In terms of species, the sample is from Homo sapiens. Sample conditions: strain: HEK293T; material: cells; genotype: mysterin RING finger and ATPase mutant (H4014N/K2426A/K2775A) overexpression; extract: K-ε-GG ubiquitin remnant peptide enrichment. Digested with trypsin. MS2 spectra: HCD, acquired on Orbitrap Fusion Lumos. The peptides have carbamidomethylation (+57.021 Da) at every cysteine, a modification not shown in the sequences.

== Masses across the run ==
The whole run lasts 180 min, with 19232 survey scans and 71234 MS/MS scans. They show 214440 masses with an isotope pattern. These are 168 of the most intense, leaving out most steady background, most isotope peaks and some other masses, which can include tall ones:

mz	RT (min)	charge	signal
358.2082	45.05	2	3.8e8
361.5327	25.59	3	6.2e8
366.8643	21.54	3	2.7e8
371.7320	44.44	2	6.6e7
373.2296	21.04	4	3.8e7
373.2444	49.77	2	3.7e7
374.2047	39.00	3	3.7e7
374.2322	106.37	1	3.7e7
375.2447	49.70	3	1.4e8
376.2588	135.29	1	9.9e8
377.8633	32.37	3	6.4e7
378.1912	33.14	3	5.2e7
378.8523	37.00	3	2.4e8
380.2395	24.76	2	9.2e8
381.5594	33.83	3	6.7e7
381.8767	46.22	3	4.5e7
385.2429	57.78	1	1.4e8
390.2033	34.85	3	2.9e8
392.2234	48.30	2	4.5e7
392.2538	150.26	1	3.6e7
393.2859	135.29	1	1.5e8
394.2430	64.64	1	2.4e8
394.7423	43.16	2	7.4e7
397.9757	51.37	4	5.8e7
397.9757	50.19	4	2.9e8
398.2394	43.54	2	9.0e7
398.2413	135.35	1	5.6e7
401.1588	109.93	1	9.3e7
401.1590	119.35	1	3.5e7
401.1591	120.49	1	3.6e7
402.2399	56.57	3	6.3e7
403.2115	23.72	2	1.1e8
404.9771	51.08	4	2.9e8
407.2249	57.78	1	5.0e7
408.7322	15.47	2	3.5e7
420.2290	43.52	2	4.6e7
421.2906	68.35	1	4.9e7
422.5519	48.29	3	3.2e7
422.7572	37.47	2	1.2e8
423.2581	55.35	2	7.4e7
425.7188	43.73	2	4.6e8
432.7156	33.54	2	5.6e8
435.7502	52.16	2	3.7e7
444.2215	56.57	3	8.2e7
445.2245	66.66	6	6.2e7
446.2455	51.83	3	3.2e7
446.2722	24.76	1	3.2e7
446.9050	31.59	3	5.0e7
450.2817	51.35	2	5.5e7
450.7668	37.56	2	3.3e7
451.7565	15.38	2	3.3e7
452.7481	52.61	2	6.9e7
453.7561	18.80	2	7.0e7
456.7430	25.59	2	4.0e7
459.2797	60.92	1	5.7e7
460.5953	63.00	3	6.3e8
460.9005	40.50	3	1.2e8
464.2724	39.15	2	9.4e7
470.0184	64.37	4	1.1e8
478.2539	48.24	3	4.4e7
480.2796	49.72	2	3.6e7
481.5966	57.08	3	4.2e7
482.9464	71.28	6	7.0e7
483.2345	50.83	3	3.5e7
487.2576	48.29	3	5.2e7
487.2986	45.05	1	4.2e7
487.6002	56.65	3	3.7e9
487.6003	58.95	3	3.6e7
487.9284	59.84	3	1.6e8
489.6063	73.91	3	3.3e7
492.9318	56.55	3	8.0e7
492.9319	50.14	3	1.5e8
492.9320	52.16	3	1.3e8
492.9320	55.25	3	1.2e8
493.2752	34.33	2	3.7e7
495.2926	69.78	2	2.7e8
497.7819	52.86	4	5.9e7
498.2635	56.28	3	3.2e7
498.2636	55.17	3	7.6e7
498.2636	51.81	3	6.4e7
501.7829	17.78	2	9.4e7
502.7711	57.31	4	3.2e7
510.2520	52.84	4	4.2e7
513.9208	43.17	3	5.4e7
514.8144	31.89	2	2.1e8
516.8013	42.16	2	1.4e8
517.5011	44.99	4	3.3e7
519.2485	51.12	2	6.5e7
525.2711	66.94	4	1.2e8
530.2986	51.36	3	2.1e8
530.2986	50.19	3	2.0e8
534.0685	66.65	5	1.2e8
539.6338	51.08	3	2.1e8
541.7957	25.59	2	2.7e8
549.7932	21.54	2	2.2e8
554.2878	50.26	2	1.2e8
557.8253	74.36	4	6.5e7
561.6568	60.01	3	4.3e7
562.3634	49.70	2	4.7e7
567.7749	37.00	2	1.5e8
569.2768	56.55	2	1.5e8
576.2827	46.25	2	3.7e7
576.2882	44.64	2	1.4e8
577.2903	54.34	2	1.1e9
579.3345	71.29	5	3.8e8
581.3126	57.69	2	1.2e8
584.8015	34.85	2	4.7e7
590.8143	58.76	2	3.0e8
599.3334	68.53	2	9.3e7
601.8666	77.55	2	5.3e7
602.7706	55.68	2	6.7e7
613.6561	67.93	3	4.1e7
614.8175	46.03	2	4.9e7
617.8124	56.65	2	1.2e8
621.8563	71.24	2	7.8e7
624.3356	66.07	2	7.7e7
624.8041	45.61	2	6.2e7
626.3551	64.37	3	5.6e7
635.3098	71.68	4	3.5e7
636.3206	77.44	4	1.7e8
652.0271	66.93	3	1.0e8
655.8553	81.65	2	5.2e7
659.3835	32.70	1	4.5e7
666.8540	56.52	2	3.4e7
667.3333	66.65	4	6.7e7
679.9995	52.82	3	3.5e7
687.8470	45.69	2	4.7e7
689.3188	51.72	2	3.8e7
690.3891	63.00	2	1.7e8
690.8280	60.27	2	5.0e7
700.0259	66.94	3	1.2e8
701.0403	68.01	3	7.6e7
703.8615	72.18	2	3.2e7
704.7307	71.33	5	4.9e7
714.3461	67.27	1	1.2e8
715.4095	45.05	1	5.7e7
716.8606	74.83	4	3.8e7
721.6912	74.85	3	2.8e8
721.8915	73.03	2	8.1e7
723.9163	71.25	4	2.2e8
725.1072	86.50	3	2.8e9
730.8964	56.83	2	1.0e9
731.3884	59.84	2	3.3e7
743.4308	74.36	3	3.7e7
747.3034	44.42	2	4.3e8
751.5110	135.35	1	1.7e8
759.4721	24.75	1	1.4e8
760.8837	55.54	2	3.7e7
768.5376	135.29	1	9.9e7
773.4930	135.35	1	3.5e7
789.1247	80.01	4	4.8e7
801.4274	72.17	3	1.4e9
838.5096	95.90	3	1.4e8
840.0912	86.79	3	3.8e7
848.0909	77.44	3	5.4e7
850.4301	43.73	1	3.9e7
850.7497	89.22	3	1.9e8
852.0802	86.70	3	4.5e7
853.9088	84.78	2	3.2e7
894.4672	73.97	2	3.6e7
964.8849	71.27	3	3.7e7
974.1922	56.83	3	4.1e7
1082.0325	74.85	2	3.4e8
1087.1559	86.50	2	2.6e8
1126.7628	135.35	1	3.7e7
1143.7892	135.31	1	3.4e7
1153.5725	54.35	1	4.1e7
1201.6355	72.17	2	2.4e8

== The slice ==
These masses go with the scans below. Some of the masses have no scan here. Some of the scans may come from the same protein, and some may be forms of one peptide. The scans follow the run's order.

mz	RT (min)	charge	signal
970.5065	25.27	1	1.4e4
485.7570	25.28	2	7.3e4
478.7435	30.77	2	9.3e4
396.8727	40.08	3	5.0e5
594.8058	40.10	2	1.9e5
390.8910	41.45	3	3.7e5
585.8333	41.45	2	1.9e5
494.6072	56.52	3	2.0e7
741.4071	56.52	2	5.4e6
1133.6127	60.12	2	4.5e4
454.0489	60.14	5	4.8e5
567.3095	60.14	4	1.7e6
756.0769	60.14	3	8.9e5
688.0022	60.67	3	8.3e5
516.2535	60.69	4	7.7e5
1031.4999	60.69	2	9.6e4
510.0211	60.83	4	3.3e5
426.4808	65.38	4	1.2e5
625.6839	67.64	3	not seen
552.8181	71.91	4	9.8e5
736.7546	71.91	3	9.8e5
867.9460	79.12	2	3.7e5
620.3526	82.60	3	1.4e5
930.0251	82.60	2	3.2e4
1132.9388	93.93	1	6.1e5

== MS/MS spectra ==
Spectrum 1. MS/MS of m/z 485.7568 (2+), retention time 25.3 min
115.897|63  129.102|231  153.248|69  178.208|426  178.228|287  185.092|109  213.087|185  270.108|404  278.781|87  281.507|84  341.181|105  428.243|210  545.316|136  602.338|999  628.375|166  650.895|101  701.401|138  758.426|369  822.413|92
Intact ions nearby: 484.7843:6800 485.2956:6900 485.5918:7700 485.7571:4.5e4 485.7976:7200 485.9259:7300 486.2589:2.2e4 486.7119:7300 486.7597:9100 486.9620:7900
Matches:
- DPGVGGK[GG]AR, probability 0.99
Protein: tRNA (34-2'-O)-methyltransferase regulator WDR6 (WDR6, Q9NNW5)
Identified fragments: y4 (545.316) | y5 +G (602.338) | y6 +V (701.401) | y7 +G (758.426) | y8++ +P (428.243) | b2 +DP (213.087) | b3 +G (270.108) | a2 (185.092)

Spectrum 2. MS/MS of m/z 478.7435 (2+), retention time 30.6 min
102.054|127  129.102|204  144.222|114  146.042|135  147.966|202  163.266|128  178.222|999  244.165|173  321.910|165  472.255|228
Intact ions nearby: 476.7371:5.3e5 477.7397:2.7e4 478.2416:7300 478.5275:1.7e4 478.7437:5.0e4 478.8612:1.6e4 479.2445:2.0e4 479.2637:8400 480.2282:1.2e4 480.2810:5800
Matches:
- QNEINNPK, probability 0.75
Protein: Splicing factor 3A subunit 1 (SF3A1, Q15459), if the peptide is right
Identified fragments: y2 +PK (244.165) | y4 +NN (472.255) | y1-H2O (129.102) | imm. E (102.054)

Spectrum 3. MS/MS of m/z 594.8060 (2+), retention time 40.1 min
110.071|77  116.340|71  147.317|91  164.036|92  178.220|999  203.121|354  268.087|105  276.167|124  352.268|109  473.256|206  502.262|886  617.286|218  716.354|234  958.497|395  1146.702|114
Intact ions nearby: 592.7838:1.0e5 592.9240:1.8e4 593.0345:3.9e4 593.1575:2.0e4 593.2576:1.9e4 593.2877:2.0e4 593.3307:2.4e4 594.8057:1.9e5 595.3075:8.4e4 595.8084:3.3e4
Matches:
- MVK[GG]VDPETR, probability 0.99
Protein: tRNA (34-2'-O)-methyltransferase regulator WDR6 (WDR6, Q9NNW5)
Identified fragments: y2 +TR (276.167) | y4 +PE (502.262) | y5 +D (617.286) | y6 +V (716.354) | y7 +K[GG] (958.497) | b3 +MVK[GG] (473.256) | a2 (203.121)

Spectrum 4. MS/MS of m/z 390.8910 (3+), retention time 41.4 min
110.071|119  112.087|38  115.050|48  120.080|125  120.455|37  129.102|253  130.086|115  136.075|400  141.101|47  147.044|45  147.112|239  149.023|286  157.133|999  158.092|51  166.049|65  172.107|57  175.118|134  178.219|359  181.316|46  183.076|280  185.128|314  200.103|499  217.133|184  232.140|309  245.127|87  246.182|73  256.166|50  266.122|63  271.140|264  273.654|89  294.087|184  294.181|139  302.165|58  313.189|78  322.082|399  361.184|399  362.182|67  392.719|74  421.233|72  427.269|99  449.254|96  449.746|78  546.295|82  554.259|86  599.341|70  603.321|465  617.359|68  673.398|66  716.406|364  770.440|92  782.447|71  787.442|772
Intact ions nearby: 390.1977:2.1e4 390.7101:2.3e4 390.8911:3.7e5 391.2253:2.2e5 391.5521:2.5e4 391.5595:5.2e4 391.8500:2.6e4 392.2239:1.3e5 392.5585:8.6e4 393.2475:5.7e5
Matches:
- ALAQALK[GG]EGR, probability 0.99
Protein: C-terminal-binding protein 1 (CTBP1, Q13363) (or a close relative)
Identified fragments: y1 +R (175.118) | y2 +G (232.140) | y3 +E (361.184) | y4 +K[GG] (603.321) | y4++ (302.165) | y5 +L (716.406) | y6 +A (787.442) | b2 +AL (185.128) | b3 +A (256.166) | y1-NH3 (158.092) | y7-H2O++ (449.254) | y7-NH3++ (449.746) | a2 (157.133) | int(AQ-CO) (172.107) | int(AQ) (200.103) | int(AQA) (271.140) | int(LAQ) (313.189) | int(ALK[GG]) (427.269) | imm. R-NH3 (112.087)

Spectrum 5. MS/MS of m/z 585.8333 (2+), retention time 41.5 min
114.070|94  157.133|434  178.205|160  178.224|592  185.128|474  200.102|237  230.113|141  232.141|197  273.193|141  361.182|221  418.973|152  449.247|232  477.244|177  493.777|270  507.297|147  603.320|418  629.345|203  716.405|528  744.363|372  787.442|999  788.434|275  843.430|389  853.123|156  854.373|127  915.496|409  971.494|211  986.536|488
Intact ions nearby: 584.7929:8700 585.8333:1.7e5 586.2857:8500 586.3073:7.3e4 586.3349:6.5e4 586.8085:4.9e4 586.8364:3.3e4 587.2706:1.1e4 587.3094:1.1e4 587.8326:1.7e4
Same neutral mass as scan 4, in a different charge state and at about the same time. Recurring here: scan 4's b2, y2, y3, y4, y5 and y6.
Matches:
- ALAQALK[GG]EGR, probability 0.99
Protein: C-terminal-binding protein 1 (CTBP1, Q13363) (or a close relative)
Identified fragments: y2 +GR (232.141) | y3 +E (361.182) | y4 +K[GG] (603.320) | y5 +L (716.405) | y6 +A (787.442) | y7 +Q (915.496) | y8 +A (986.536) | y8++ (493.777) | b2 +AL (185.128) | y7-H2O++ (449.247) | a2 (157.133) | int(AQ) (200.102)

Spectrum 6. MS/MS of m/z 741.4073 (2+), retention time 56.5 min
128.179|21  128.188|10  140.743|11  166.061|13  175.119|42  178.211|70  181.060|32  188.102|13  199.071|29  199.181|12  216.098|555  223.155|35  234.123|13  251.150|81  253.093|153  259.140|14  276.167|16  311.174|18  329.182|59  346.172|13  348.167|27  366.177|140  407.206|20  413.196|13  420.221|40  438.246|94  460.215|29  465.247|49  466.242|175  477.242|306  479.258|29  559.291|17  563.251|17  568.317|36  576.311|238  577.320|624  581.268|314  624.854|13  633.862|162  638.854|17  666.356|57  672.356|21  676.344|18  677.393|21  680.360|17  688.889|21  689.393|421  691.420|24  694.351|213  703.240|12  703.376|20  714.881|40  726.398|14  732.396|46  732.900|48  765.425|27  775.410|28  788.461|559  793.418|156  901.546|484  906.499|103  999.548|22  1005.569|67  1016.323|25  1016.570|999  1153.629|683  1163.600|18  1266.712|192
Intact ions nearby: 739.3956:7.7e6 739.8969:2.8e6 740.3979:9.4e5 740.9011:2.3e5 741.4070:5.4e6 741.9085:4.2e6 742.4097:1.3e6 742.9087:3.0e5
Matches:
- SQIHDIVLVGGSTR, probability 0.99
Protein: Heat shock cognate 71 kDa protein (HSPA8, P11142)
Identified fragments: y1 +R (175.119) | y2 +T (276.167) | y4 +GS (420.221) | y5 +G (477.242) | y6 +V (576.311) | y7 +L (689.393) | y8 +V (788.461) | y9 +I (901.546) | y10 +D (1016.570) | y11 +H (1153.629) | y11++ (577.320) | y12 +I (1266.712) | y12++ (633.862) | b2 +SQ (216.098) | b3 +I (329.182) | b4 +H (466.242) | b5 +D (581.268) | b6 +I (694.351) | b7 +V (793.418) | b8 +L (906.499) | b9 +V (1005.569) | y2-NH3 (259.140) | y3-NH3 (346.172) | y5-NH3 (460.215) | y10-NH3 (999.548) | y11-H2O++ (568.317) | y12-H2O++ (624.854) | y13-H2O++ (688.889) | b2-NH3 (199.071) | b3-H2O (311.174) | b5-H2O (563.251) | b6-H2O (676.344) | b7-H2O (775.410) | a2 (188.102) | a4 (438.246) | a6 (666.356) | a7 (765.425) | precursor-H2O++ (732.396) | precursor-NH3++ (732.900) | int(IH-CO) (223.155) | int(IH) (251.150) | int(HD) (253.093) | int(IHD) (366.177) | int(HDIV) (465.247) | int(IHDI) (479.258)

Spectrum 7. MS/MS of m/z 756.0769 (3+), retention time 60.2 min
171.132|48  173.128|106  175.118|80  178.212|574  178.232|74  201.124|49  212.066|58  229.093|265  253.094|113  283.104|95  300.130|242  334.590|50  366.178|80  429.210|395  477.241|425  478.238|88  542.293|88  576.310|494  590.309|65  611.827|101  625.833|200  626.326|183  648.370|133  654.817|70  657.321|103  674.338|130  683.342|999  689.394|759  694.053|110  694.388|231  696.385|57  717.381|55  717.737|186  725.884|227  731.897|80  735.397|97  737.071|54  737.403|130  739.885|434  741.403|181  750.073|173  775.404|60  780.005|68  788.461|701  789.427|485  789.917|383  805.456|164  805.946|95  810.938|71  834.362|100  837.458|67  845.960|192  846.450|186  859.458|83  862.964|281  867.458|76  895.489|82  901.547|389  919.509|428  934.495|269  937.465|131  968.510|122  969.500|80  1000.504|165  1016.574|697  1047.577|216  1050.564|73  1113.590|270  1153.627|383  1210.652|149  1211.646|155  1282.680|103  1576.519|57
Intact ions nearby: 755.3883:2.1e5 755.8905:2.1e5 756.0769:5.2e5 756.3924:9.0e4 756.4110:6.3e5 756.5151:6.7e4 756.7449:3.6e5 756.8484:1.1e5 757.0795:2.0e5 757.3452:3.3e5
Compared with scan 6, the neutral mass is about 784.41 Da heavier. Shared peaks include that scan's y1, y5, y6, y7, y8, y9, y10 and y11. Shifted by that mass: scan 6's b2 to 1000.504 (b8 here), b3 to 1113.590 (b9 here).
Matches:
- DAK[GG]LDKSQIHDIVLVGGSTR, probability 0.99
Protein: Heat shock cognate 71 kDa protein (HSPA8, P11142)
Identified fragments: y1 +R (175.118) | y5 (477.241) | y6 +V (576.310) | y7 +L (689.394) | y8 +V (788.461) | y9 +I (901.547) | y10 +D (1016.574) | y11 +H (1153.627) | y14++ +SQI (741.403) | y15++ +K (805.456) | y16++ +D (862.964) | y17++ +L (919.509) | y18+++ +K[GG] (694.053) | y19+++ +A (717.737) | b3 +DAK[GG] (429.210) | b4 +L (542.293) | b5 +D (657.321) | b8 +KSQ (1000.504) | b9 +I (1113.590) | b10++ +H (625.833) | b11++ +D (683.342) | b12++ +I (739.885) | b14++ +VL (845.960) | b15++ +V (895.489) | b11-H2O++ (674.338) | precursor-H2O+++ (750.073) | int(HD) (253.094) | int(IHD) (366.178) | y18+++ isotope (694.388)

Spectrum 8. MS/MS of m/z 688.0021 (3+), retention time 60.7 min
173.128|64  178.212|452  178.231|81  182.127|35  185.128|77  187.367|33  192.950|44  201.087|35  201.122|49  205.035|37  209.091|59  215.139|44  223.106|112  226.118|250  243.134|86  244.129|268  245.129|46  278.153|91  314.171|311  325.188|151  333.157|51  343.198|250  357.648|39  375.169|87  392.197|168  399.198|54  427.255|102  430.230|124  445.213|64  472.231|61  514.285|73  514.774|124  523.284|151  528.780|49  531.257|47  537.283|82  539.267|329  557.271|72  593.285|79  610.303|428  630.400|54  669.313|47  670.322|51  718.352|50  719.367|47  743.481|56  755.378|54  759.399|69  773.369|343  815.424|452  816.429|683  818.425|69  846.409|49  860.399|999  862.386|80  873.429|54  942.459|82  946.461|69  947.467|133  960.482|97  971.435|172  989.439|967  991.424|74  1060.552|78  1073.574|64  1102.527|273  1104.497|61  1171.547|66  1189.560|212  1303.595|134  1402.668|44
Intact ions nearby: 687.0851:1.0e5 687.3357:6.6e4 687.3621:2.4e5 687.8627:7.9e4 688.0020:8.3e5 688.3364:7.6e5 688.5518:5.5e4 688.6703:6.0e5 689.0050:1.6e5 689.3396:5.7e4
Matches:
- DKVSSK[GG]NSLESYAFNMK, probability 0.99
Protein: Heat shock cognate 71 kDa protein (HSPA8, P11142)
Identified fragments: y2 +MK (278.153) | y3 +N (392.197) | y4 +F (539.267) | y5 +A (610.303) | y6 +Y (773.369) | y7 +S (860.399) | y8 +E (989.439) | y9 +L (1102.527) | y10 +S (1189.560) | y11 +N (1303.595) | b2 +DK (244.129) | b3 +V (343.198) | b4 +S (430.230) | b6 +SK[GG] (759.399) | b8 +NS (960.482) | b9 +L (1073.574) | b9++ (537.283) | y3-NH3 (375.169) | y8-H2O (971.435) | y10-H2O (1171.547) | b2-H2O (226.118) | b3-H2O (325.188) | b8-H2O (942.459) | b8-NH3++ (472.231) | int(SL-CO) (173.128) | int(SL) (201.122) | int(LE-CO) (215.139) | int(LE) (243.134) | int(AFN) (333.157) | int(SSK[GG]N) (531.257)

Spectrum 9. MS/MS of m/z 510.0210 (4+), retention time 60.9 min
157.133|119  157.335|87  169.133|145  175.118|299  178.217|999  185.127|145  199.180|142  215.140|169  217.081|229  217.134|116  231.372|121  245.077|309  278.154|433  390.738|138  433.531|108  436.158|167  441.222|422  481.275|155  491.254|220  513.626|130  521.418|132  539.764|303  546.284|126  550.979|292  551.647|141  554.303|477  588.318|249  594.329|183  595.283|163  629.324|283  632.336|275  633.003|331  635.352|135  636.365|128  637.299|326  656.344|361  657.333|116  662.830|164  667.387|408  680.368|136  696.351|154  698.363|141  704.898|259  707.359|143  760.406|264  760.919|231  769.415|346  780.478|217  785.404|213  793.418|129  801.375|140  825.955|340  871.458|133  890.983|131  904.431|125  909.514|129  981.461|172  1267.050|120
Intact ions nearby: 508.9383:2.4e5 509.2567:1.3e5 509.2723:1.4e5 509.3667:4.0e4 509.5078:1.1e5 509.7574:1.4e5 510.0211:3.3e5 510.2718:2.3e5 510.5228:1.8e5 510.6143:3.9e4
Matches:
- AADEIEK[GG]EKELLIHER, probability 0.65
- AADEIEKEK[GG]ELLIHER, probability 0.35
Same sequence; the site is what is uncertain.
Protein: Ubiquitin thioesterase otulin (OTULIN, Q96BN8)
Identified fragments, taking the likeliest candidate: y1 +R (175.118) | y3 +HE (441.222) | y4 +I (554.303) | y5 +L (667.387) | y6 +L (780.478) | y6++ (390.738) | y7 +E (909.514) | y10++ +K[GG]EK (704.898) | y11++ +E (769.415) | y12++ +I (825.955) | y12+++ (550.979) | y14+++ +DE (632.336) | y11-H2O++ (760.406) | y11-NH3++ (760.919) | int(EK[GG]EK) (629.324)

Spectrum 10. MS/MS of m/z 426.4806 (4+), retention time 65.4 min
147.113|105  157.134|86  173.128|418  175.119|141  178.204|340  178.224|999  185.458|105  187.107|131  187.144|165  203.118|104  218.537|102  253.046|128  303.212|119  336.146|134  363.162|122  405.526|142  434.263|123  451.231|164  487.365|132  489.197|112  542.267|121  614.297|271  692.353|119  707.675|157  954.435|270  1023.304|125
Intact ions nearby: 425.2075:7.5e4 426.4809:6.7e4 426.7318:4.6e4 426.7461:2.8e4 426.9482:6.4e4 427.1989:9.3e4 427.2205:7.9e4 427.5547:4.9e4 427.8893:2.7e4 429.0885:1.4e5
Matches: no confident match

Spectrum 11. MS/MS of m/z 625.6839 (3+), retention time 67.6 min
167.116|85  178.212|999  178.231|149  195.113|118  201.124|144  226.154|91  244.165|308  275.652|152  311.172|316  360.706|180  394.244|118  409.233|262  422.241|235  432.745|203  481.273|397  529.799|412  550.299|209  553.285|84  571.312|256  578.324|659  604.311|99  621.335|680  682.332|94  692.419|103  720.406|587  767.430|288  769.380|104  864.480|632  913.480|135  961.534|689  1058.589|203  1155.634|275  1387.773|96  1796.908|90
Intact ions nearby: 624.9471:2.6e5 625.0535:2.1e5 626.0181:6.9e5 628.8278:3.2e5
Matches:
- PAGPVQAVPPPPPVPTEPK, probability 0.99
Protein: Splicing factor 3A subunit 1 (SF3A1, Q15459)
Identified fragments: y2 +PK (244.165) | y5 +PTE (571.312) | y7 +PV (767.430) | y8 +P (864.480) | y8++ (432.745) | y9 +P (961.534) | y9++ (481.273) | y10 +P (1058.589) | y10++ (529.799) | y11 +P (1155.634) | y11++ (578.324) | b5 (422.241) | b6 +Q (550.299) | b7 +A (621.335) | b8 +V (720.406) | y2-H2O (226.154) | b7-NH3 (604.311) | a5 (394.244) | int(PP-CO) (167.116) | int(PP) (195.113)

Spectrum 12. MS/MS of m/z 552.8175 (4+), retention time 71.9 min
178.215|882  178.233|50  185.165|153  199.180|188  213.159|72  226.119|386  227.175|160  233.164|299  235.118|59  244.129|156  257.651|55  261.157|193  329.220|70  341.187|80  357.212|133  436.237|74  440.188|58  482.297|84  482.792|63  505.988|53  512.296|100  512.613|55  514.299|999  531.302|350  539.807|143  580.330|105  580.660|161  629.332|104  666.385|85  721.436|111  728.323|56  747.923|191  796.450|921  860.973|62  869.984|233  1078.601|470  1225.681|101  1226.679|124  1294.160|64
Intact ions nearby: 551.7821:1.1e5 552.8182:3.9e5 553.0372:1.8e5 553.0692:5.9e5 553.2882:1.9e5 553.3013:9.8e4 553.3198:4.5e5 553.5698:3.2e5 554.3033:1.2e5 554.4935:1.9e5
Matches:
- GSVLLFPSRPGLLK[GG]DPGVGGK, probability 0.90
Protein: tRNA (34-2'-O)-methyltransferase regulator WDR6 (WDR6, Q9NNW5)
Identified fragments: y3 +GGK (261.157) | y6 +PGV (514.299) | y6++ (257.651) | y7 +D (629.332) | y8++ +K[GG] (436.237) | y14++ (747.923) | y15++ +P (796.450) | y15+++ (531.302) | y16++ +F (869.984) | y16+++ (580.330) | b3 +GSV (244.129) | b4 +L (357.212) | y16-H2O++ (860.973) | b3-H2O (226.119) | a4 (329.220) | int(VL-CO) (185.165) | int(LL-CO) (199.180) | int(VL) (213.159) | int(LL) (227.175) | y16+++ isotope (580.660)

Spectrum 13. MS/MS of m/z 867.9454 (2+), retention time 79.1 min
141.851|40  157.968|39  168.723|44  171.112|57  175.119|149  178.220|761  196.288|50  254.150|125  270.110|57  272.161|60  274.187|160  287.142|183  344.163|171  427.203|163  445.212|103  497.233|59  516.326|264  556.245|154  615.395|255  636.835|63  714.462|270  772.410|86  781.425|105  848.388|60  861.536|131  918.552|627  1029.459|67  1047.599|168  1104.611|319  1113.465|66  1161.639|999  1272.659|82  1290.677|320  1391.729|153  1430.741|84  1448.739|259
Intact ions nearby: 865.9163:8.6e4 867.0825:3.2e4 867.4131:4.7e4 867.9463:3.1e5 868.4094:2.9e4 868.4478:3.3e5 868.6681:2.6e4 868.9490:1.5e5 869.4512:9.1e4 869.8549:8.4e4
Matches:
- [Acetyl]-MLGTEGGEGFVVK[GG]VR, probability 0.99
Protein: Heterogeneous nuclear ribonucleoprotein H (HNRNPH1, P31943)
Identified fragments: y1 +R (175.119) | y2 +V (274.187) | y3 +K[GG] (516.326) | y4 +V (615.395) | y5 +V (714.462) | y6 +F (861.536) | y7 +G (918.552) | y8 +E (1047.599) | y9 +G (1104.611) | y10 +G (1161.639) | y11 +E (1290.677) | y12 +T (1391.729) | y13 +G (1448.739) | y14++ +L (781.425) | b2 +[Acetyl]-ML (287.142) | b3 +G (344.163) | b4 +T (445.212) | y11-H2O (1272.659) | y11-H2O++ (636.835) | y13-H2O (1430.741) | y14-H2O++ (772.410) | b4-H2O (427.203) | b5-H2O (556.245) | int(LG) (171.112) | int(LGT-H2O) (254.150) | int(LGT) (272.161)

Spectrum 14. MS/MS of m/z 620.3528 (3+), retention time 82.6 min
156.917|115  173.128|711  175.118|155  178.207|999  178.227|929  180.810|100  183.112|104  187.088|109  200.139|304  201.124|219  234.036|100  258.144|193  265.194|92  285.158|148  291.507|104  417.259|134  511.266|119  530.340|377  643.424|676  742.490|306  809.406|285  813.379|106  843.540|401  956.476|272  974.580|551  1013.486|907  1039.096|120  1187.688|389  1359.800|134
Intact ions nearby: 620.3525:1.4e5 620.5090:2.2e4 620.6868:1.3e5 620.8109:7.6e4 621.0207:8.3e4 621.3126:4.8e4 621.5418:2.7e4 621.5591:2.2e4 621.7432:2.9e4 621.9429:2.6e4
Matches:
- SLGIETAGGVMTVLIK[GG]R, probability 0.99
Protein: Heat shock cognate 71 kDa protein (HSPA8, P11142)
Identified fragments: y1 +R (175.118) | y2 +K[GG] (417.259) | y3 +I (530.340) | y4 +L (643.424) | y5 +V (742.490) | y6 +T (843.540) | y7 +M (974.580) | y10 +GGV (1187.688) | b2 +SL (201.124) | b3 +G (258.144) | b2-H2O (183.112) | a2 (173.128) | int(AGGV) (285.158)

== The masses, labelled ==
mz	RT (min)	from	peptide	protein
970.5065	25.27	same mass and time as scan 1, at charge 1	DPGVGGK[GG]AR	WDR6
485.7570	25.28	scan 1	DPGVGGK[GG]AR	WDR6
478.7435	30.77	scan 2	QNEINNPK (uncertain)	SF3A1, if the peptide is right
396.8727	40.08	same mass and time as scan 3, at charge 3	MVK[GG]VDPETR	WDR6
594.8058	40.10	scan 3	MVK[GG]VDPETR	WDR6
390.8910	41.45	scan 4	ALAQALK[GG]EGR	CTBP1 (or a close relative)
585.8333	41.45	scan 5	ALAQALK[GG]EGR	CTBP1 (or a close relative)
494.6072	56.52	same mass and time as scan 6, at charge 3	SQIHDIVLVGGSTR	HSPA8
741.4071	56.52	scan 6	SQIHDIVLVGGSTR	HSPA8
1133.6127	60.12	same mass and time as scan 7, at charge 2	DAK[GG]LDKSQIHDIVLVGGSTR	HSPA8
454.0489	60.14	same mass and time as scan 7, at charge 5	DAK[GG]LDKSQIHDIVLVGGSTR	HSPA8
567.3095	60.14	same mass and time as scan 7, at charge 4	DAK[GG]LDKSQIHDIVLVGGSTR	HSPA8
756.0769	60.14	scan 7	DAK[GG]LDKSQIHDIVLVGGSTR	HSPA8
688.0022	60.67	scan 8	DKVSSK[GG]NSLESYAFNMK	HSPA8
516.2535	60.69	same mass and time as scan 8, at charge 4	DKVSSK[GG]NSLESYAFNMK	HSPA8
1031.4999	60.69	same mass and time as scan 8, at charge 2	DKVSSK[GG]NSLESYAFNMK	HSPA8
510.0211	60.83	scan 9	AADEIEK[GG]EKELLIHER (site uncertain)	OTULIN
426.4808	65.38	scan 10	no label	-
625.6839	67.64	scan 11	PAGPVQAVPPPPPVPTEPK	SF3A1
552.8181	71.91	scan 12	GSVLLFPSRPGLLK[GG]DPGVGGK	WDR6
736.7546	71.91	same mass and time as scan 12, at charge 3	GSVLLFPSRPGLLK[GG]DPGVGGK	WDR6
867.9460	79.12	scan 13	[Acetyl]-MLGTEGGEGFVVK[GG]VR	HNRNPH1
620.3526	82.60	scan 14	SLGIETAGGVMTVLIK[GG]R	HSPA8
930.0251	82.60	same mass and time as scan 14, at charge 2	SLGIETAGGVMTVLIK[GG]R	HSPA8
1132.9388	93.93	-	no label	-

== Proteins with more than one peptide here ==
- Scans 1, 3 and 12: 3 peptides of tRNA (34-2'-O)-methyltransferase regulator WDR6 (WDR6, Q9NNW5). These scans cover residues 513-535 and 853-861 of its 1121 residues.
- Scans 6, 7, 8 and 14: 4 peptides of Heat shock cognate 71 kDa protein (HSPA8, P11142). These scans cover residues 323-342, 400-416 and 534-550 of its 646 residues.